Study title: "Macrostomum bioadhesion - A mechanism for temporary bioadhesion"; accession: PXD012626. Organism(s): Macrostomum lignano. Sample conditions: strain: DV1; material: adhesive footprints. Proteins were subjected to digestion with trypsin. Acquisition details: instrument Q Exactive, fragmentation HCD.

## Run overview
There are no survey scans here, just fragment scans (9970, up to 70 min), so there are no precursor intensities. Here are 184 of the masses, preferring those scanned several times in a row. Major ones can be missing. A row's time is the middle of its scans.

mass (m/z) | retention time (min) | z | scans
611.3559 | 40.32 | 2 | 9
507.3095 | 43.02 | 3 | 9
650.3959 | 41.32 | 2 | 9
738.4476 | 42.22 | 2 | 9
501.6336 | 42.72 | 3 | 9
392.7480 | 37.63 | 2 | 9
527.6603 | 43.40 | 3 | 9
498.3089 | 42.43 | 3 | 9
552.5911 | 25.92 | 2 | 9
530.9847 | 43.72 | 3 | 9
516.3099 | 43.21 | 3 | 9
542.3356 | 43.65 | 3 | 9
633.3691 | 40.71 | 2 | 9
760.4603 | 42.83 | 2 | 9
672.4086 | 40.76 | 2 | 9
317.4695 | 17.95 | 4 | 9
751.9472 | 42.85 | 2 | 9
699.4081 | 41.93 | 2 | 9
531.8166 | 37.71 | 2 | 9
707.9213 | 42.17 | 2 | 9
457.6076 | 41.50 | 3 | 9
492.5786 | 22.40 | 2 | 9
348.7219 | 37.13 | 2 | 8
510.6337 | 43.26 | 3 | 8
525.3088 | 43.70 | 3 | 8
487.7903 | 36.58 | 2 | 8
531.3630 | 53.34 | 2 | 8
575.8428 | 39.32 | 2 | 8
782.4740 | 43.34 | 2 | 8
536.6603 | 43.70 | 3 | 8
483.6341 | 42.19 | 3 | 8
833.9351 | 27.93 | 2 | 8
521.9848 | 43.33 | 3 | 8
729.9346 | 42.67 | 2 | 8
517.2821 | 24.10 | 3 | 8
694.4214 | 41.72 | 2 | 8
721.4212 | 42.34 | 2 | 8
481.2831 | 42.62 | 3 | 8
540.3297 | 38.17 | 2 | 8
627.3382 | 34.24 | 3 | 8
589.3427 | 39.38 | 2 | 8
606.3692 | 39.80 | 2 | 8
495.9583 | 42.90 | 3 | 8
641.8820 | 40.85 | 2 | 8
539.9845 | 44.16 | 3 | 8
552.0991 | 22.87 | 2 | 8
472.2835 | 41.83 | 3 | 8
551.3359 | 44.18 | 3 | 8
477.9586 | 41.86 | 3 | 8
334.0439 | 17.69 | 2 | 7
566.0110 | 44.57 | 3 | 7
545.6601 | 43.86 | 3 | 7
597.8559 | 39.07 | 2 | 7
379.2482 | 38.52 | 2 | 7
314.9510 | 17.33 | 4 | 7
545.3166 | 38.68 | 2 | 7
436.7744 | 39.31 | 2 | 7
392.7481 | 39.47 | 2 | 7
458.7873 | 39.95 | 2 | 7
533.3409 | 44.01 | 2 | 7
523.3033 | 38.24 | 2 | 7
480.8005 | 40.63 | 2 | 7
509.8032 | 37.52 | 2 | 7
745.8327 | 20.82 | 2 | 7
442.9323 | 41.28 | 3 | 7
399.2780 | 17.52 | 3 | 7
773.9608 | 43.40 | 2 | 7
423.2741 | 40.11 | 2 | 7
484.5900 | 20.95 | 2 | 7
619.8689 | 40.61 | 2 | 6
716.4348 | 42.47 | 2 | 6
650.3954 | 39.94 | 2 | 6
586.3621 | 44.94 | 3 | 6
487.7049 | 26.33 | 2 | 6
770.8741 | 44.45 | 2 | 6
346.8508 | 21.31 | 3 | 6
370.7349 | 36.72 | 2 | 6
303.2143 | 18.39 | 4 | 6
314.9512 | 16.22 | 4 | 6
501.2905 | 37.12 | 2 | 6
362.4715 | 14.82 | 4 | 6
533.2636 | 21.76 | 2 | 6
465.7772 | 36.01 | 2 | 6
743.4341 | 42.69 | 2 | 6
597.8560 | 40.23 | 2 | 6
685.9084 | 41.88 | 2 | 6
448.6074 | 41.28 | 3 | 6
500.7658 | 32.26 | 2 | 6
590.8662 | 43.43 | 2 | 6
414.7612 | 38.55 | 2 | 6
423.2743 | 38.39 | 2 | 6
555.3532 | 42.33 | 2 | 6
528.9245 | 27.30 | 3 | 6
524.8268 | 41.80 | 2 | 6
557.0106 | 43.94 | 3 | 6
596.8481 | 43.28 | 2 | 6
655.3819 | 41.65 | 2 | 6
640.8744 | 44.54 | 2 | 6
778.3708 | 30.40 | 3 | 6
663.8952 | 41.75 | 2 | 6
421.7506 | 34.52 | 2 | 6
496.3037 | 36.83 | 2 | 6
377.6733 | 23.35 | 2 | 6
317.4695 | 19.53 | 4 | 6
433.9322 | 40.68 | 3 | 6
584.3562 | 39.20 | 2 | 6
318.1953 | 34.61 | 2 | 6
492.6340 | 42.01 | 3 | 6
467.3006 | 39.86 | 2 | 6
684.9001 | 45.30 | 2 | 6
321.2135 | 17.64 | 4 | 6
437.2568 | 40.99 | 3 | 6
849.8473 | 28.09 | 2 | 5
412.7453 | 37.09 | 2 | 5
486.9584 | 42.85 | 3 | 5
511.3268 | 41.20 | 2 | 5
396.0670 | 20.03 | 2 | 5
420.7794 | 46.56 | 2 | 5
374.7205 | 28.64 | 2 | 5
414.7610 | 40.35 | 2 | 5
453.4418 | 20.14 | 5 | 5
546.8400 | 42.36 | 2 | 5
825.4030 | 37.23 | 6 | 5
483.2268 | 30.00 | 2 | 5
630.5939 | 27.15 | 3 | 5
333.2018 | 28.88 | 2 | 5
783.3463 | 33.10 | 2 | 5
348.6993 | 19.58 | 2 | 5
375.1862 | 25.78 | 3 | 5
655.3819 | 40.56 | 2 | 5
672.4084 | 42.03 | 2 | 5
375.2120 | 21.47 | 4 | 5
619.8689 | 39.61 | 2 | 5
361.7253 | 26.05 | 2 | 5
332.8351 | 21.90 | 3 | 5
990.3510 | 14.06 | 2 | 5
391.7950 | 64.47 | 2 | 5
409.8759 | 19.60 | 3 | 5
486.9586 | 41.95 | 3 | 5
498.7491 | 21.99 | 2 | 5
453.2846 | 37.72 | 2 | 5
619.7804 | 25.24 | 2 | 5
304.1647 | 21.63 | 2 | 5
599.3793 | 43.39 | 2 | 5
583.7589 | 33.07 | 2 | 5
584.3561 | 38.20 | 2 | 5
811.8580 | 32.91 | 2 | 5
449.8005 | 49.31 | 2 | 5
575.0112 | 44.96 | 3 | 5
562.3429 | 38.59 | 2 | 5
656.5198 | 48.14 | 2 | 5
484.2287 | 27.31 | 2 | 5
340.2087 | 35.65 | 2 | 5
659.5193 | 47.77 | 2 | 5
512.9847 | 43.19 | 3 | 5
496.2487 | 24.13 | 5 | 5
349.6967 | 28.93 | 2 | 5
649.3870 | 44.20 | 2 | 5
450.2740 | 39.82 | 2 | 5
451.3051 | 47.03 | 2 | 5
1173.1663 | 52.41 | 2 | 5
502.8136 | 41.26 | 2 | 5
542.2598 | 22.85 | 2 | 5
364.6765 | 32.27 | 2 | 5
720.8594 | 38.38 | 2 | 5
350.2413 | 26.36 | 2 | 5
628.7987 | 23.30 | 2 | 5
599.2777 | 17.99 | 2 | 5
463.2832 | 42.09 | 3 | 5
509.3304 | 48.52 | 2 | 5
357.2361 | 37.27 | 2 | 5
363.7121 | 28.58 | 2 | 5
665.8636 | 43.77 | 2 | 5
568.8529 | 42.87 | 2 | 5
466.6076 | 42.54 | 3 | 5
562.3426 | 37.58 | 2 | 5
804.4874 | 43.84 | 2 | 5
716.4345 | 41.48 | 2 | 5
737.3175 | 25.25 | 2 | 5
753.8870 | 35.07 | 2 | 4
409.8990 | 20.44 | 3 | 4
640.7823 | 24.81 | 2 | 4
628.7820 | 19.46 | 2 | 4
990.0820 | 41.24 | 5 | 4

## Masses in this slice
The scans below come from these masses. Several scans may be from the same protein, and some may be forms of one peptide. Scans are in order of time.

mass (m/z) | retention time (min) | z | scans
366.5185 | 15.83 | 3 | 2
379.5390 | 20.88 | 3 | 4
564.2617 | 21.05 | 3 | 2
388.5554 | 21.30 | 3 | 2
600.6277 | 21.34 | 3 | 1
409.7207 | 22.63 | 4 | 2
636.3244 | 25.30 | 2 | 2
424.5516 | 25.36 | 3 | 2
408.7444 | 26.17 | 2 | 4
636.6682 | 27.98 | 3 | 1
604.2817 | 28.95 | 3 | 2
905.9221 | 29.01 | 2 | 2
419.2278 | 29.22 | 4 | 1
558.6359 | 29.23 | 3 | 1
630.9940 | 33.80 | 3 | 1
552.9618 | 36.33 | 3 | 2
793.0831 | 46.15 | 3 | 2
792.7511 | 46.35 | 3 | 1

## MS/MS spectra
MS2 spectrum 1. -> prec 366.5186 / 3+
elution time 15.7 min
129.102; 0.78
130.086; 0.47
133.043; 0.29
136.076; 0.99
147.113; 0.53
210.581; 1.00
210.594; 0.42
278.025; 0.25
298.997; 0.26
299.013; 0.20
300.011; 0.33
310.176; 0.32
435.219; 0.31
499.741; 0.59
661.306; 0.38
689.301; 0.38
Candidate peptides:
* VERSGC[Carbamidomethyl]VYK: 95%
Fragment assignments:
immonium Y: 136.076
y1-H2O+: 129.102
y8++: 499.741
y1+: 147.113
y1-NH3+: 130.086
a6+: 661.306
b6+: 689.301
y2+: 310.176
y7++: 435.219
immonium C(cam): 133.043

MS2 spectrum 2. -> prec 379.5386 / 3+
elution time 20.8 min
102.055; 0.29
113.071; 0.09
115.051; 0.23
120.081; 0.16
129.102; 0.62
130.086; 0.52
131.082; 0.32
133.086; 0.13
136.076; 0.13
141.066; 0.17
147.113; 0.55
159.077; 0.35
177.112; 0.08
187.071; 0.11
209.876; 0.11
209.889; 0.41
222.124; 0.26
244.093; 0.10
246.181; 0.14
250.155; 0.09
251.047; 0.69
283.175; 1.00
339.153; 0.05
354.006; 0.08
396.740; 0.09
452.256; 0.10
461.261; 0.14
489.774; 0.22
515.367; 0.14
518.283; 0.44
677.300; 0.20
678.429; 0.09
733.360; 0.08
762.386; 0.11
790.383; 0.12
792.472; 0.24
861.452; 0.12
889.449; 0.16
Candidate peptides:
* TGGENYRIVK: 99%
Fragment assignments:
y1-H2O+: 129.102
y1+: 147.113
y1-NH3+: 130.086
y9++: 518.283
b2+: 159.077
a2+: 131.082
immonium E: 102.055
y6+: 792.472
internal GG: 115.051
y8++: 489.774
b2-H2O+: 141.066
y7++: 461.261
y2+: 246.181
y4+: 515.367
immonium Y: 136.076
internal GE: 187.071
internal EN: 244.093
y7-H2O++: 452.256
y5+: 678.429
y6++: 396.740

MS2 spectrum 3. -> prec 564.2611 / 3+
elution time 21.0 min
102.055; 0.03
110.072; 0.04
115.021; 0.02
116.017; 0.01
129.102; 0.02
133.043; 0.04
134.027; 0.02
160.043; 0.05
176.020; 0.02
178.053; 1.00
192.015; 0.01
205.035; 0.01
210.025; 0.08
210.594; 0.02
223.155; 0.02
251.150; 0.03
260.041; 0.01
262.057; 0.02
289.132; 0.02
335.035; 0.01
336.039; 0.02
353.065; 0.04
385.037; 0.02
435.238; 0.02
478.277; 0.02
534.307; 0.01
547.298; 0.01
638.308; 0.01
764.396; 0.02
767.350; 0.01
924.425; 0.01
Candidate peptides:
* HLLNC[Carbamidomethyl]EC[Carbamidomethyl]TEVC[Carbamidomethyl]KK: 90%
Fragment assignments:
immonium C(cam): 133.043
immonium H: 110.072
immonium E: 102.055
b2+: 251.150
b4+: 478.277
a2+: 223.155
y1-H2O+: 129.102
y3+: 435.238
y6+: 764.396
b5+: 638.308
y7+: 924.425
y4+: 534.307
b6+: 767.350

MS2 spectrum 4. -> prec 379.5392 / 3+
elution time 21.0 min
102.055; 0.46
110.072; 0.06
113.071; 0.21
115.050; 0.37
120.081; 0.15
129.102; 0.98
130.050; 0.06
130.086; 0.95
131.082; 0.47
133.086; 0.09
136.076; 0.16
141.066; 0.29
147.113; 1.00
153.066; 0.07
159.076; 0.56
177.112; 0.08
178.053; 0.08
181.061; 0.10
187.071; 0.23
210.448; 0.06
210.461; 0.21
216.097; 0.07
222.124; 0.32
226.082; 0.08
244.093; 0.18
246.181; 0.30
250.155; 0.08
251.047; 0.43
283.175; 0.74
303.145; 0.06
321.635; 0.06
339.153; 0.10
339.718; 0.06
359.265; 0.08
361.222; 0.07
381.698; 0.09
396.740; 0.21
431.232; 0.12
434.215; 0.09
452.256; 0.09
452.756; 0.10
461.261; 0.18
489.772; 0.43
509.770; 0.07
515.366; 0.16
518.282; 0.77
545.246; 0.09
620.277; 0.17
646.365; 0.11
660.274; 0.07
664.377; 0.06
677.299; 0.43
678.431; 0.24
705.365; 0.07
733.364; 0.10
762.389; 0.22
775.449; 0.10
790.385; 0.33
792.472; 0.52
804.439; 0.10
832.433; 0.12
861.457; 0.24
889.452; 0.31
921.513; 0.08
Same precursor as scan 2 and at about the same time. Shared peaks include scan 2's y2+, y4+, y5+, y6+, y6++, y7++, y8++ and y9++.
Candidate peptides:
* TGGENYRIVK: 99%
Fragment assignments:
y1+: 147.113
y1-H2O+: 129.102
y1-NH3+: 130.086
y9++: 518.282
b2+: 159.076
y6+: 792.472
a2+: 131.082
immonium E: 102.055
y8++: 489.772
internal GG: 115.050
y2+: 246.181
b2-H2O+: 141.066
y5+: 678.431
internal GE: 187.071
y6++: 396.740
y7++: 461.261
internal EN: 244.093
y4+: 515.366
immonium Y: 136.076
y6-NH3+: 775.449
y7-H2O++ M+1: 452.756
y7-H2O++: 452.256
internal NYR: 434.215
internal EN-H2O: 226.082
y7+: 921.513
y3+: 359.265
y9-NH3++: 509.770
b3+: 216.097
y5++: 339.718

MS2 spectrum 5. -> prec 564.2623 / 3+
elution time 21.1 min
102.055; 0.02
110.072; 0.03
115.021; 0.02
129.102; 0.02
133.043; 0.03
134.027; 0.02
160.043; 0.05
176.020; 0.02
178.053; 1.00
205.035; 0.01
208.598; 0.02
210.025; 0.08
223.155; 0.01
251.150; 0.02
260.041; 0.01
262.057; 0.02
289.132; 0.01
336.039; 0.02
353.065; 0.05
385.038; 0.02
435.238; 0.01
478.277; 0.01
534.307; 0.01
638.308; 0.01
The same precursor as scan 3 and at about the same time. Shared peaks include that scan's b2+, b4+, b5+, y3+ and y4+.
Candidate peptides:
* HLLNC[Carbamidomethyl]EC[Carbamidomethyl]TEVC[Carbamidomethyl]KK: 90%
Fragment assignments:
immonium C(cam): 133.043
immonium H: 110.072
immonium E: 102.055
b2+: 251.150
y1-H2O+: 129.102
b4+: 478.277
y3+: 435.238
a2+: 223.155
y4+: 534.307
b5+: 638.308

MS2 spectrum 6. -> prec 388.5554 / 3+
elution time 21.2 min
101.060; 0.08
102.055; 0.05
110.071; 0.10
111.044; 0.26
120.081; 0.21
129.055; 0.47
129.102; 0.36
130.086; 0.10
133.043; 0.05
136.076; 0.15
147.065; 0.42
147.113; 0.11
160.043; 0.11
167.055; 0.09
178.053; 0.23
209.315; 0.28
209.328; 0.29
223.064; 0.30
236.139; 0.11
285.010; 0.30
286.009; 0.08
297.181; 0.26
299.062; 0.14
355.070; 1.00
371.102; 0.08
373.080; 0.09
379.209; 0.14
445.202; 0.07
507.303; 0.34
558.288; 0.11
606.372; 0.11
Candidate peptides:
* KSDGGIVGFRK: 90%
Fragment assignments:
y1-H2O+: 129.102
y4+: 507.303
immonium F: 120.081
y5+: 606.372
y1+: 147.113
b6+: 558.288
y1-NH3+: 130.086
b5+: 445.202

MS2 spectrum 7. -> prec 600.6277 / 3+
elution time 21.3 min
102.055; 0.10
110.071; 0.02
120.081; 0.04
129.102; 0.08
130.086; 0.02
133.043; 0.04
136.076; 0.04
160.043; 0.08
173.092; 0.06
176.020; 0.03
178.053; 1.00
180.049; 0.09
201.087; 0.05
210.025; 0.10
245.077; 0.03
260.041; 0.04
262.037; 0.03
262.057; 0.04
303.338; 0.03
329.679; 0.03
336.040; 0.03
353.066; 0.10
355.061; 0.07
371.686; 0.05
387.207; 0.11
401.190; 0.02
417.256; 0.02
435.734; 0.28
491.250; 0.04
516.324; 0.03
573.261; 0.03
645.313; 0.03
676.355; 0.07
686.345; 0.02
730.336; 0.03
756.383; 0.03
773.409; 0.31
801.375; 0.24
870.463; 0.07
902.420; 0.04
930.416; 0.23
Candidate peptides:
* AEDRTIDEPPC[Carbamidomethyl]VRNK: 99%
Fragment assignments:
y6+: 773.409
y7++: 435.734
b7+: 801.375
b8+: 930.416
y6++: 387.207
immonium E: 102.055
y1-H2O+: 129.102
y7+: 870.463
y5+: 676.355
a2+: 173.092
b2+: 201.087
a8+: 902.420
immonium C(cam): 133.043
y8-H2O++: 491.250
y6-NH3+: 756.383
internal ED: 245.077
b5+: 573.261
y4+: 516.324
b6+: 686.345
y3+: 417.256
b7++: 401.190
y1-NH3+: 130.086

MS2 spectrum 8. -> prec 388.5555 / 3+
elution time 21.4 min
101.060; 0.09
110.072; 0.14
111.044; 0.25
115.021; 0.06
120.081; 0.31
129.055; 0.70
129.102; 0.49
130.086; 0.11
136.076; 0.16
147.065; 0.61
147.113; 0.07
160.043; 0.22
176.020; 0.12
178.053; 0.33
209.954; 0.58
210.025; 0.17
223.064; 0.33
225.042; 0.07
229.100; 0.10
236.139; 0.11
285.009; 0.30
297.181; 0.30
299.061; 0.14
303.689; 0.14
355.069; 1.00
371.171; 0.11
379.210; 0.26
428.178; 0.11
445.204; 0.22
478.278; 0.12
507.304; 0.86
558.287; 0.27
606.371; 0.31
The same precursor as scan 6 and at about the same time. Shared peaks include scan 6's b5+, b6+, y1+, y4+ and y5+.
Candidate peptides:
* KSDGGIVGFRK: 90%
Fragment assignments:
y4+: 507.304
y1-H2O+: 129.102
y5+: 606.371
immonium F: 120.081
b6+: 558.287
b5+: 445.204
y5++: 303.689
b5-NH3+: 428.178
y1-NH3+: 130.086
y1+: 147.113

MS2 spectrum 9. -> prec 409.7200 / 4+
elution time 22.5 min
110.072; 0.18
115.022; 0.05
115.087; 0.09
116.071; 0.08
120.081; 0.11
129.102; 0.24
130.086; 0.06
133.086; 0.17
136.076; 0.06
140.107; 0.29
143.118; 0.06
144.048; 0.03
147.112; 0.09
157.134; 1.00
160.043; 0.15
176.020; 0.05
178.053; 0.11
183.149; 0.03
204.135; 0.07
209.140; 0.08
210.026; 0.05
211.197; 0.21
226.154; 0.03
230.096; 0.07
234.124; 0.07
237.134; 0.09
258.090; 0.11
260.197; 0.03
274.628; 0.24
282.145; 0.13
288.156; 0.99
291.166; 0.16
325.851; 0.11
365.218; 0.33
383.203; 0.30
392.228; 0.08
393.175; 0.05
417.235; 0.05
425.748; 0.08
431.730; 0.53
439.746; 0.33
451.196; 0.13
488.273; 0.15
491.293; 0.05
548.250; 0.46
Candidate peptides:
* HVKREDIPIPC[Carbamidomethyl]SGK: 99%
Fragment assignments:
y5+: 548.250
b7++: 439.746
b6++: 383.203
y1-H2O+: 129.102
y5++: 274.628
immonium H: 110.072
y3+: 291.166
b8++: 488.273
y4+: 451.196
b8+++: 325.851
y1+: 147.112
b2+: 237.134
a2+: 209.140
y2+: 204.135
y1-NH3+: 130.086

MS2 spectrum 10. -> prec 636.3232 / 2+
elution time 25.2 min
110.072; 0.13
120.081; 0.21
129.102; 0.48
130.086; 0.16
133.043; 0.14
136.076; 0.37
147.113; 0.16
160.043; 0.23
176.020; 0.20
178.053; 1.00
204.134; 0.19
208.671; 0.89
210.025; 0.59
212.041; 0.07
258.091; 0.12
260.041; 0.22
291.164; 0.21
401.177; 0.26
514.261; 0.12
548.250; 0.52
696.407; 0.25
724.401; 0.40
Compared with scan 9, the neutral mass is about 364.22 Da lighter. Recurring here: scan 9's y1+, y2+, y3+ and y5+.
Candidate peptides:
* REDIPIPC[Carbamidomethyl]SGK: 99%
Fragment assignments:
y5+: 548.250
y1-H2O+: 129.102
b6+: 724.401
b3+: 401.177
a6+: 696.407
y3+: 291.164
y2+: 204.134
y1+: 147.113
y1-NH3+: 130.086
immonium C(cam): 133.043
b4+: 514.261

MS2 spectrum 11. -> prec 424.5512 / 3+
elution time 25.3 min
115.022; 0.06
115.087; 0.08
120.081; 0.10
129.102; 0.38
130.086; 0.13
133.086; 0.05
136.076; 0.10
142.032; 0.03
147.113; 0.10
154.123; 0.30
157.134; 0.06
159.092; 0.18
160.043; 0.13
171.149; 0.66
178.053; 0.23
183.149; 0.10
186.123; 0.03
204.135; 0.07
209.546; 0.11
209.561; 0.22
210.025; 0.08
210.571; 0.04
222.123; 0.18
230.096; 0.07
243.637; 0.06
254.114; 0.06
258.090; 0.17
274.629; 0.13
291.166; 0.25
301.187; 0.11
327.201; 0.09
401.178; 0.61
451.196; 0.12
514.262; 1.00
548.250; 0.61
The same neutral mass as scan 10, in a different charge state and at about the same time. The peaks in common include that scan's b3+, b4+, y1+, y2+, y3+ and y5+.
Candidate peptides:
* REDIPIPC[Carbamidomethyl]SGK: 99%
Fragment assignments:
b4+: 514.262
b3+: 401.178
y5+: 548.250
y1-H2O+: 129.102
y3+: 291.166
internal PC[Carbamidomethyl]: 258.090
y1-NH3+: 130.086
y5++: 274.629
y4+: 451.196
y1+: 147.113
y2+: 204.135
internal PC[Carbamidomethyl]-CO: 230.096
y2-H2O+: 186.123

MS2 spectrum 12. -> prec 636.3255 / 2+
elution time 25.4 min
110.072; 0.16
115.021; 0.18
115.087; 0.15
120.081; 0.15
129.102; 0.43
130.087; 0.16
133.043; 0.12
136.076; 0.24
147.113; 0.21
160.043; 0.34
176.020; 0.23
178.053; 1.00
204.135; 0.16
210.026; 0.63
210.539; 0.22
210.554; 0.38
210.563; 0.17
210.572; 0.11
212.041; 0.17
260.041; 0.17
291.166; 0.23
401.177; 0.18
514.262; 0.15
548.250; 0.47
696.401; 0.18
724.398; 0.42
Same precursor as scan 10 and at about the same time. Shared peaks include that scan's b3+, b4+, b6+, y1+, y2+, y3+ and y5+.
Candidate peptides:
* REDIPIPC[Carbamidomethyl]SGK: 99%
Fragment assignments:
y5+: 548.250
y1-H2O+: 129.102
b6+: 724.398
y3+: 291.166
y1+: 147.113
a6+: 696.401
b3+: 401.177
y2+: 204.135
y1-NH3+: 130.087
b4+: 514.262
immonium C(cam): 133.043

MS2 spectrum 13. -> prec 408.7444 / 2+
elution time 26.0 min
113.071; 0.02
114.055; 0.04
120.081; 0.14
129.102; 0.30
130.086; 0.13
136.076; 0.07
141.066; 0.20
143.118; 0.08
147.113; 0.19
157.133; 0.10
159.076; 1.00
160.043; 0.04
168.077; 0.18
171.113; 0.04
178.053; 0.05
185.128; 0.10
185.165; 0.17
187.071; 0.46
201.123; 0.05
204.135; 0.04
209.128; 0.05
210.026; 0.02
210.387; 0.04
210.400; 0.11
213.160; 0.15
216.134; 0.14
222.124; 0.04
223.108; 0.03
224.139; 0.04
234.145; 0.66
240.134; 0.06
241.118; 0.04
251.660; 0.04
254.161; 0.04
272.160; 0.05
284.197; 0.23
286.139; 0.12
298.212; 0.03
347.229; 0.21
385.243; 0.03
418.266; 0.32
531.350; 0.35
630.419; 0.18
Candidate peptides:
* DAVLAISK: 99%
Fragment assignments:
a2+: 159.076
y2+: 234.145
b2+: 187.071
y5+: 531.350
y4+: 418.266
y1-H2O+: 129.102
internal AVL: 284.197
y3+: 347.229
y1+: 147.113
y6+: 630.419
internal VL-CO: 185.165
internal VL: 213.160
y2-H2O+: 216.134
y1-NH3+: 130.086
b3+: 286.139
internal LA-CO: 157.133
internal LA: 185.128
internal AV-CO: 143.118
internal AIS: 272.160
y4-NH3++: 201.123
internal AV: 171.113
internal LAIS: 385.243
internal LAI: 298.212

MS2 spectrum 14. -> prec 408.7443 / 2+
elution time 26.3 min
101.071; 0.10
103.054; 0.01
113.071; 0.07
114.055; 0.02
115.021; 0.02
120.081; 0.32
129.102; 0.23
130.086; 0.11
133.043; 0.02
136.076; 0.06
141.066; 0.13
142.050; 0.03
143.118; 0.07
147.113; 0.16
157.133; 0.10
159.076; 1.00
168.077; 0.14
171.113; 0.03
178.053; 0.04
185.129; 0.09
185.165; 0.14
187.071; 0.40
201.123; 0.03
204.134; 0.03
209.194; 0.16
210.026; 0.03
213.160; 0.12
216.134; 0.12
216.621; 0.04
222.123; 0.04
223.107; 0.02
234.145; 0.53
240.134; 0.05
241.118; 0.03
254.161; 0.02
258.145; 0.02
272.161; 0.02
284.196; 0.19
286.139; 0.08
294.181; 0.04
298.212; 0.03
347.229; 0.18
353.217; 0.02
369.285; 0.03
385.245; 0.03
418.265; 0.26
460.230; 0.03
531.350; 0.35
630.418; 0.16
The same precursor as scan 13 and at about the same time. The peaks in common include that scan's b2+, b3+, y1+, y2+, y3+, y4+, y5+ and y6+.
Candidate peptides:
* DAVLAISK: 99%
Fragment assignments:
a2+: 159.076
y2+: 234.145
b2+: 187.071
y5+: 531.350
y4+: 418.265
y1-H2O+: 129.102
internal AVL: 284.196
y3+: 347.229
y1+: 147.113
y6+: 630.418
internal VL-CO: 185.165
internal VL: 213.160
y2-H2O+: 216.134
y1-NH3+: 130.086
internal LA-CO: 157.133
internal LA: 185.129
b3+: 286.139
internal AV-CO: 143.118
y4-NH3++: 201.123
internal LAIS: 385.245
internal LAI: 298.212
internal AV: 171.113
a3+: 258.145
internal AIS: 272.161

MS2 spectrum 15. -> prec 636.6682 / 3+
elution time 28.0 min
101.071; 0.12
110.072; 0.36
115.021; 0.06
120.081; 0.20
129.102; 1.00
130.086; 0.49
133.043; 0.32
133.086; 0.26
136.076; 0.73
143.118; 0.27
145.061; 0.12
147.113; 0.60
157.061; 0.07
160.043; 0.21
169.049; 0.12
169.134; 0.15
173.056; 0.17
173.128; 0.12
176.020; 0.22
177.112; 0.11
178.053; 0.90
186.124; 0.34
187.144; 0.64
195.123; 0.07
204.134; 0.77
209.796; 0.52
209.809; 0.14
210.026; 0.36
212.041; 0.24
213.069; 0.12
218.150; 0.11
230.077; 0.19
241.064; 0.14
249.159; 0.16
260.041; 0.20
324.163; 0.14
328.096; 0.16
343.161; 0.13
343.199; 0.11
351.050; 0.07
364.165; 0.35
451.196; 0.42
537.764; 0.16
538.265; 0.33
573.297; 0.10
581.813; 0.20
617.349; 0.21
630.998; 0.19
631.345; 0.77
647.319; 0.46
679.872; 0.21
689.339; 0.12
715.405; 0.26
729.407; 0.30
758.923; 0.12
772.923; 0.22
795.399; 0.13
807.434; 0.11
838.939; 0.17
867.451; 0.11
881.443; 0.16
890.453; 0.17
Candidate peptides:
* C[Carbamidomethyl]IRVRNSYLVPVSC[Carbamidomethyl]GK: 99%
Fragment assignments:
y1-H2O+: 129.102
y2+: 204.134
b10++: 631.345
immonium Y: 136.076
y1+: 147.113
y1-NH3+: 130.086
y6+: 647.319
y4+: 451.196
y3+: 364.165
y2-H2O+: 186.124
a1+: 133.043
b12++: 729.407
b13++: 772.923
b11++: 679.872
b9++: 581.813
precursor-NH3+++: 630.998
b15++: 881.443
y6++: 324.163
b5++: 343.199
b9-NH3++: 573.297

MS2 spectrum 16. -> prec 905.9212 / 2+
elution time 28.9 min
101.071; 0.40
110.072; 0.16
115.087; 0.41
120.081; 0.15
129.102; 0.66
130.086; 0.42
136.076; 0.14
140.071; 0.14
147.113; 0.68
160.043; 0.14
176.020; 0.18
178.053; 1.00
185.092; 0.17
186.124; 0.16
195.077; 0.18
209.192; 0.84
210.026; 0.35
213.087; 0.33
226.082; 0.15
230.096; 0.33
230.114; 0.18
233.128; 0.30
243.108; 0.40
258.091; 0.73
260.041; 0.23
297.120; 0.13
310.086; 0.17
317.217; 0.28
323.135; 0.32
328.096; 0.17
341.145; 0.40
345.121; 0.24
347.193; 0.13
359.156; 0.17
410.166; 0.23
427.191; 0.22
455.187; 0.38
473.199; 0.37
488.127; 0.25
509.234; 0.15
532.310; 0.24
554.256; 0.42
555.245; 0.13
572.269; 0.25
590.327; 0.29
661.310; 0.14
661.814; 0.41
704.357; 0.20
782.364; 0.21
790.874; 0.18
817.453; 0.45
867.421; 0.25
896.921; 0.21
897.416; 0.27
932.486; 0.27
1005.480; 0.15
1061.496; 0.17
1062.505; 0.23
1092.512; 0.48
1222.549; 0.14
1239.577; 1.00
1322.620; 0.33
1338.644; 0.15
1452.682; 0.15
Candidate peptides:
* ETQNVFC[Carbamidomethyl]DNLSRAEK: 99%
Fragment assignments:
y10+: 1239.577
y1+: 147.113
y1-H2O+: 129.102
y9+: 1092.512
y7+: 817.453
y1-NH3+: 130.086
b5-H2O+: 554.256
internal QN: 243.108
immonium Q: 101.071
b3-H2O+: 341.145
b4-H2O+: 455.187
b4+: 473.199
b2-H2O+: 213.087
y5+: 590.327
y8+: 932.486
precursor-NH3++: 897.416
b5+: 572.269
precursor-H2O++: 896.921
y13-NH3++: 782.364
y13++: 790.874
internal TQ: 230.114
b3+: 359.156
y12+: 1452.682
immonium F: 120.081
y11+: 1338.644
y10-NH3+: 1222.549
y11-NH3++: 661.310
b5-NH3+: 555.245
y3+: 347.193

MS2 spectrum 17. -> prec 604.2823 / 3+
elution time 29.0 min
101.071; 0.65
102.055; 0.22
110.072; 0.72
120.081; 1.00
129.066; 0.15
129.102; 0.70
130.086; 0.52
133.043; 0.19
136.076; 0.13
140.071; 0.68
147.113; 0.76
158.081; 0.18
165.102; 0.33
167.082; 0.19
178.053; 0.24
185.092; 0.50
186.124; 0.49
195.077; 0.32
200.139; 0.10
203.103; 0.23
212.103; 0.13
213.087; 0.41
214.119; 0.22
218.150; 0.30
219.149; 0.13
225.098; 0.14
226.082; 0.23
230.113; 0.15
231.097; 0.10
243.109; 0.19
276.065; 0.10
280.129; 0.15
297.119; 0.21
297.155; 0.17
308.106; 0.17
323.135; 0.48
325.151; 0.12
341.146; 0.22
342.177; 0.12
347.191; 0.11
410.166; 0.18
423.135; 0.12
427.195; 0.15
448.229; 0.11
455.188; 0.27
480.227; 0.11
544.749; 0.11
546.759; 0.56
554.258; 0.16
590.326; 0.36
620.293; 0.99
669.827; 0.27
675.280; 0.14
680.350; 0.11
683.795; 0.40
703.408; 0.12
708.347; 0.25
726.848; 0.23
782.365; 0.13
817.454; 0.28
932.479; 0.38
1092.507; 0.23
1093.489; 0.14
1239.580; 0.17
The same neutral mass as scan 16, at another charge and at about the same time. The peaks in common include that scan's y1+, y3+, y5+, y7+, y8+, y9+ and y10+.
Candidate peptides:
* ETQNVFC[Carbamidomethyl]DNLSRAEK: 99%
Fragment assignments:
immonium F: 120.081
y10++: 620.293
y1+: 147.113
y1-H2O+: 129.102
immonium Q: 101.071
y9++: 546.759
y1-NH3+: 130.086
internal NV-CO: 186.124
b2-H2O+: 213.087
y8+: 932.479
y5+: 590.326
y7+: 817.454
y11++: 669.827
b4-H2O+: 455.188
y9+: 1092.507
a2+: 203.103
y12++: 726.848
b3-H2O+: 341.146
a1+: 102.055
internal NV: 214.119
immonium C(cam): 133.043
internal QN: 243.109
internal FC[Carbamidomethyl]: 308.106
y10+: 1239.580
b5-H2O+: 554.258
internal TQ: 230.113
internal TQ-H2O: 212.103
y13-NH3++: 782.365
internal FC[Carbamidomethyl]D: 423.135
y6+: 703.408
internal QNV: 342.177
y3+: 347.191
b2+: 231.097
internal C[Carbamidomethyl]D: 276.065

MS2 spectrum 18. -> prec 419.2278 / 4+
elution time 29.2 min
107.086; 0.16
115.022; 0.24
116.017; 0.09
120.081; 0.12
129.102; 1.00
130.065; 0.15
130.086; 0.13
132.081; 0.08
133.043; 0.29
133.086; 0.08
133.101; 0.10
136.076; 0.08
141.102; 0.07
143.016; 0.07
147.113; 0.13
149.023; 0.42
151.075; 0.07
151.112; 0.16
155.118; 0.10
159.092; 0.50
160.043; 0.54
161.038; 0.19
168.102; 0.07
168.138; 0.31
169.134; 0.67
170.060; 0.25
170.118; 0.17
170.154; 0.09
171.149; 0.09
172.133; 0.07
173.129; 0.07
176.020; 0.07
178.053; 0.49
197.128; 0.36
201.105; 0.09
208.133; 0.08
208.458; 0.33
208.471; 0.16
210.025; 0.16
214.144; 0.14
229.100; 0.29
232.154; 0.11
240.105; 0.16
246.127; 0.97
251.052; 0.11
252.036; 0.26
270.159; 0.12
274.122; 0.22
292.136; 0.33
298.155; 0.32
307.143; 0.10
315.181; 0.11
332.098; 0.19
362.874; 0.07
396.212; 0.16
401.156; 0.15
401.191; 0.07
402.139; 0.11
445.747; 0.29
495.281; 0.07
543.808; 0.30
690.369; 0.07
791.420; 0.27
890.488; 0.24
Candidate peptides:
* C[Carbamidomethyl]IWKPVVTNRLC[Carbamidomethyl]K: 99%
Fragment assignments:
y1-H2O+: 129.102
a2+: 246.127
immonium W: 159.092
y9++: 543.808
a1+: 133.043
y7++: 445.747
y6+: 791.420
y7+: 890.488
b2+: 274.122
y6++: 396.212
y1+: 147.113
y1-NH3+: 130.086
y2+: 307.143
y8++: 495.281
y5+: 690.369
y9+++: 362.874

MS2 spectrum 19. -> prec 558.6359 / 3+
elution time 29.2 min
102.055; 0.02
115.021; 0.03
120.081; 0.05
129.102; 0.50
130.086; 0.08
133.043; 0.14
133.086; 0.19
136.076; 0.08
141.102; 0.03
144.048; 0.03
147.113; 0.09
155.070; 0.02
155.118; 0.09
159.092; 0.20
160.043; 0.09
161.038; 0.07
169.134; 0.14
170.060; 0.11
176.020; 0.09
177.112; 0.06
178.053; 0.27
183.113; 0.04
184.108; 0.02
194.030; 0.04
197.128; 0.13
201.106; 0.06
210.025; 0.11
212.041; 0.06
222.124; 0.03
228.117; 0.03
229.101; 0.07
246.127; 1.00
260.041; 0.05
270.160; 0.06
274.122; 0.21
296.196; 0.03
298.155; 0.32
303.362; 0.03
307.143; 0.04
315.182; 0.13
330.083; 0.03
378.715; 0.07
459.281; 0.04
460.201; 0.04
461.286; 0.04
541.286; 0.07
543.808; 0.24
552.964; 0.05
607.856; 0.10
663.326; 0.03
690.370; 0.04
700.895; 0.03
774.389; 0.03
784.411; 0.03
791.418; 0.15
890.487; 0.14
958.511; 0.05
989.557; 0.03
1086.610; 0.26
Same neutral mass as scan 18, in a different charge state and at about the same time. Shared peaks include that scan's b2+, y1+, y2+, y5+, y6+, y7+ and y9++.
Candidate peptides:
* C[Carbamidomethyl]IWKPVVTNRLC[Carbamidomethyl]K: 99%
Fragment assignments:
a2+: 246.127
y1-H2O+: 129.102
y9+: 1086.610
y9++: 543.808
b2+: 274.122
immonium W: 159.092
y6+: 791.418
internal PV-CO: 169.134
a1+: 133.043
y7+: 890.487
internal WK: 315.182
internal PV: 197.128
y10++: 607.856
y1+: 147.113
y1-NH3+: 130.086
precursor-NH3+++: 552.964
y5+: 690.370
b3+: 460.201
y2+: 307.143
y8+: 989.557
internal PVV: 296.196
y11++: 700.895
b6+: 784.411
y6-NH3+: 774.389

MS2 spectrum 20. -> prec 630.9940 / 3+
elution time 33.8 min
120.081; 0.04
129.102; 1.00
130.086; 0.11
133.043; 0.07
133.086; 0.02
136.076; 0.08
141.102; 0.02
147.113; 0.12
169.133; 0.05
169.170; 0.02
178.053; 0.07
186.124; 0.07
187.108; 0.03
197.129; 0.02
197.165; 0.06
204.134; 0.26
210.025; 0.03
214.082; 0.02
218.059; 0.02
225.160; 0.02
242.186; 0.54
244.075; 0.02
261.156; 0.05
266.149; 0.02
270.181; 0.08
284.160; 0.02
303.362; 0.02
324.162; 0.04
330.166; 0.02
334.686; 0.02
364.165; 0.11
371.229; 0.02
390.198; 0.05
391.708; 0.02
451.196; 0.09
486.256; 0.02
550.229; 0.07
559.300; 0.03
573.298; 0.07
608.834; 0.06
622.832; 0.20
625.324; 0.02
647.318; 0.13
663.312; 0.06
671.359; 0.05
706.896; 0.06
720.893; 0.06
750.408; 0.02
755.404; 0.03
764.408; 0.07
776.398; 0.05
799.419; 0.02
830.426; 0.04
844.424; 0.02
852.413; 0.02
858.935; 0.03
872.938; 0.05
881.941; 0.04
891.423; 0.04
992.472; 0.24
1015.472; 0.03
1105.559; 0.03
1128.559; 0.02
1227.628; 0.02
Compared with scan 15, the neutral mass is about 17.02 Da lighter. Shared peaks include that scan's y1+, y2+, y3+, y4+, y6+ and y6++. Moved by the same mass, divided by the ion's charge: that scan's b5++ to 334.686, b9++ to 573.298, b10++ to 622.832, b11++ to 671.359, b12++ to 720.893.
Candidate peptides:
* C[Pyro-carbamidomethyl]IRVRNSYLVPVSC[Carbamidomethyl]GK: 70%
* something unlisted: 30%
Fragment assignments:
y1-H2O+: 129.102
y2+: 204.134
b10++: 622.832
y6+: 647.318
y1+: 147.113
y1-NH3+: 130.086
y3+: 364.165
y4+: 451.196
immonium Y: 136.076
y2-H2O+: 186.124
b9++: 573.298
immonium C(cam): 133.043
b13++: 764.408
b12++: 720.893
b11++: 671.359
b15++: 872.938
y6++: 324.162
b13-H2O++: 755.404
b8-NH3+: 1015.472
y2-NH3+: 187.108
precursor-NH3+++: 625.324
internal PVS: 284.160
b14++: 844.424
b9-NH3+: 1128.559
b7-NH3+: 852.413
b6++: 391.708
b5++: 334.686
b10-NH3+: 1227.628
internal PVS-H2O: 266.149

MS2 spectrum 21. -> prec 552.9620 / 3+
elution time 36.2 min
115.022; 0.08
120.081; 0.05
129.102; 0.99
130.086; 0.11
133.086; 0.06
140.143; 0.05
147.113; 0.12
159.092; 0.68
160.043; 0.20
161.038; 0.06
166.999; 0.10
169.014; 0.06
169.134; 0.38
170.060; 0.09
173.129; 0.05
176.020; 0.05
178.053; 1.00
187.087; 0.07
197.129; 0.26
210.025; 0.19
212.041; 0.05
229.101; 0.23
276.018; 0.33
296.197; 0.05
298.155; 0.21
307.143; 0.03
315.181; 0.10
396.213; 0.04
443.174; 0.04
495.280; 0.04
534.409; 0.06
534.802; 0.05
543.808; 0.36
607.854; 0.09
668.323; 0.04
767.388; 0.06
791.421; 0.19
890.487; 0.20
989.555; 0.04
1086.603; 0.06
Against scan 18, this peptide measures about 17.02 Da lighter. Shared peaks include that scan's y1+, y2+, y6+, y6++, y7+, y8++ and y9++.
Candidate peptides:
* C[Pyro-carbamidomethyl]IWKPVVTNRLC[Carbamidomethyl]K: 70%
* something unlisted: 30%
Fragment assignments:
y1-H2O+: 129.102
immonium W: 159.092
y9++: 543.808
a2+: 229.101
y7+: 890.487
y6+: 791.421
y1+: 147.113
y1-NH3+: 130.086
y10++: 607.854
b6+: 767.388
y9+: 1086.603
y9-H2O++: 534.802
internal PVV: 296.197
y8++: 495.280
y6++: 396.213
y8+: 989.555
b5+: 668.323
b3+: 443.174
y2+: 307.143

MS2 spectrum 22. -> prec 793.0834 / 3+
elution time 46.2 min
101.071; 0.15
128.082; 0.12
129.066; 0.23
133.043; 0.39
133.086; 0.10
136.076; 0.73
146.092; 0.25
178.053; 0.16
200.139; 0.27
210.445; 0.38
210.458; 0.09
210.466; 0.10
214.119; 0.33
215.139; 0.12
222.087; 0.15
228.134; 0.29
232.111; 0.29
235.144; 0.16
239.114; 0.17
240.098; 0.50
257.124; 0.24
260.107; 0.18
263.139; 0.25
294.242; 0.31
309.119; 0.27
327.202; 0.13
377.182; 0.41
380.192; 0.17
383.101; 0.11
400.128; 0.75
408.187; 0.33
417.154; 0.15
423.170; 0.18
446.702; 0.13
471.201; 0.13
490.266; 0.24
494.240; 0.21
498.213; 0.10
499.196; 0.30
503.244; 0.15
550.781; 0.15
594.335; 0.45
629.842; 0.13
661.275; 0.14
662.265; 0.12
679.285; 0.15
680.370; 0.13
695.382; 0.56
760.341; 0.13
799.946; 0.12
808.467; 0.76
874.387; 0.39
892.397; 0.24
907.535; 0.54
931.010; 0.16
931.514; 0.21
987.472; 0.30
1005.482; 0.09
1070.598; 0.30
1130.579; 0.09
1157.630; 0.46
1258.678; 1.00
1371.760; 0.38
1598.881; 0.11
Candidate peptides:
* QQC[Carbamidomethyl]VYVNIITSYVLTGAYRK via the M+1 peak: 99%
Fragment assignments:
y11+: 1258.678
y7+: 808.467
b3-NH3+: 400.128
immonium Y: 136.076
y6+: 695.382
y8+: 907.535
b2-NH3+: 240.098
y10+: 1157.630
y5+: 594.335
internal YVN: 377.182
immonium C(cam): 133.043
b7-H2O+: 874.387
y12+: 1371.760
internal VN: 214.119
y9+: 1070.598
b4-NH3+: 499.196
b8-H2O+: 987.472
internal C[Carbamidomethyl]V-CO: 232.111
internal NI: 228.134
internal NI-CO: 200.139
internal VY: 263.139
internal YVNI: 490.266
b2+: 257.124
b7+: 892.397
internal GA: 129.066
y16++ M+1: 931.514
internal C[Carbamidomethyl]VY: 423.170
internal C[Carbamidomethyl]V: 260.107
b2-H2O+: 239.114
internal VY-CO: 235.144
y16++: 931.010
b3+: 417.154
a1+: 101.071
b5+: 679.285
b5-H2O+: 661.275
internal VNI: 327.202
b6-H2O+: 760.341
y11++: 629.842
b5-NH3+: 662.265
internal IT: 215.139
y14++: 799.946
y14+: 1598.881
b4-H2O+: 498.213
b8+: 1005.482

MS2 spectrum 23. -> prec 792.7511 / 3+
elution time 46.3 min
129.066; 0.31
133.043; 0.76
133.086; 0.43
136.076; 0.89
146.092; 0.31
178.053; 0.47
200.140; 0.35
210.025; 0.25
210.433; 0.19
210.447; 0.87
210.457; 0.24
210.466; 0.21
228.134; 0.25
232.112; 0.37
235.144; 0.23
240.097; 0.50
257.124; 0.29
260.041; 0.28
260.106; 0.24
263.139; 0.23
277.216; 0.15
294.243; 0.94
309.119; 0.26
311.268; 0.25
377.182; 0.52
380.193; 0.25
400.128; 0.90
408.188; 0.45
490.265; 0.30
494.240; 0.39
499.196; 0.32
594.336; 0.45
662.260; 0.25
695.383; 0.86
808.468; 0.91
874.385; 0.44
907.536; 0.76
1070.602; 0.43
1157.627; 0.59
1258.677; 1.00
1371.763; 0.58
Candidate peptides:
* QQC[Carbamidomethyl]VYVNIITSYVLTGAYRK: 90%
Fragment assignments:
y11+: 1258.677
y7+: 808.468
b3-NH3+: 400.128
immonium Y: 136.076
y6+: 695.383
immonium C(cam): 133.043
y8+: 907.536
y10+: 1157.627
y12+: 1371.763
internal YVN: 377.182
b2-NH3+: 240.097
y5+: 594.336
b7-H2O+: 874.385
y9+: 1070.602
internal C[Carbamidomethyl]V-CO: 232.112
internal NI-CO: 200.140
b4-NH3+: 499.196
internal GA: 129.066
internal YVNI: 490.265
b2+: 257.124
b5-NH3+: 662.260
internal NI: 228.134
internal C[Carbamidomethyl]V: 260.106
internal VY: 263.139
internal VY-CO: 235.144

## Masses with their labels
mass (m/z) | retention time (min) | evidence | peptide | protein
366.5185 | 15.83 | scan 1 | VERSGC[Carbamidomethyl]VYK | VWFA domain-containing protein (A0A1I8G8D6)
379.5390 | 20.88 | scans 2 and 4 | TGGENYRIVK | VWFA domain-containing protein (A0A1I8G8D6)
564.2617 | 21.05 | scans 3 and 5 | HLLNC[Carbamidomethyl]EC[Carbamidomethyl]TEVC[Carbamidomethyl]KK | VWFA domain-containing protein (A0A1I8G8D6)
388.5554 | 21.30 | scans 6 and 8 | KSDGGIVGFRK | VWFA domain-containing protein (A0A1I8G8D6)
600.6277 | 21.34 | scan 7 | AEDRTIDEPPC[Carbamidomethyl]VRNK | VWFA domain-containing protein (A0A1I8G8D6)
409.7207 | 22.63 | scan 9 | HVKREDIPIPC[Carbamidomethyl]SGK | VWFA domain-containing protein (A0A1I8G8D6)
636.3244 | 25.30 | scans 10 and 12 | REDIPIPC[Carbamidomethyl]SGK | VWFA domain-containing protein (A0A1I8G8D6)
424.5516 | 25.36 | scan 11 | REDIPIPC[Carbamidomethyl]SGK | VWFA domain-containing protein (A0A1I8G8D6)
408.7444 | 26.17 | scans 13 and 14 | DAVLAISK | VWFA domain-containing protein (A0A1I8G8D6)
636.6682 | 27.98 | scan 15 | C[Carbamidomethyl]IRVRNSYLVPVSC[Carbamidomethyl]GK | VWFA domain-containing protein (A0A1I8G8D6)
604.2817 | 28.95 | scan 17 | ETQNVFC[Carbamidomethyl]DNLSRAEK | VWFA domain-containing protein (A0A1I8G8D6)
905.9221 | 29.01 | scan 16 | ETQNVFC[Carbamidomethyl]DNLSRAEK | VWFA domain-containing protein (A0A1I8G8D6)
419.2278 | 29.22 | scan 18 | C[Carbamidomethyl]IWKPVVTNRLC[Carbamidomethyl]K | VWFA domain-containing protein (A0A1I8G8D6)
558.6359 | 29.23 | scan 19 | C[Carbamidomethyl]IWKPVVTNRLC[Carbamidomethyl]K | VWFA domain-containing protein (A0A1I8G8D6)
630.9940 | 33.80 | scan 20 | C[Pyro-carbamidomethyl]IRVRNSYLVPVSC[Carbamidomethyl]GK (uncertain) | VWFA domain-containing protein (A0A1I8G8D6), if the peptide is right
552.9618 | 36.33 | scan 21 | C[Pyro-carbamidomethyl]IWKPVVTNRLC[Carbamidomethyl]K (uncertain) | VWFA domain-containing protein (A0A1I8G8D6), if the peptide is right
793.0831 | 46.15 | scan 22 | QQC[Carbamidomethyl]VYVNIITSYVLTGAYRK via the M+1 peak | VWFA domain-containing protein (A0A1I8G8D6)
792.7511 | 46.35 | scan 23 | QQC[Carbamidomethyl]VYVNIITSYVLTGAYRK | VWFA domain-containing protein (A0A1I8G8D6)

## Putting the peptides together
- Scans 1, 2, 3, 4, 5, 6, 7, 8, 9, 10, 11, 12, 13, 14, 15, 16, 17, 18, 19, 22 and 23: 12 peptides of VWFA domain-containing protein (A0A1I8G8D6). These scans cover residues 1922-1935, 1948-1958, 1965-1977, 2035-2043, 2046-2055, 2143-2162, 2168-2182, 2260-2275, 2318-2330, 2443-2450 and 2563-2577 of its 6131 residues. Scans 20 and 21 may belong here too.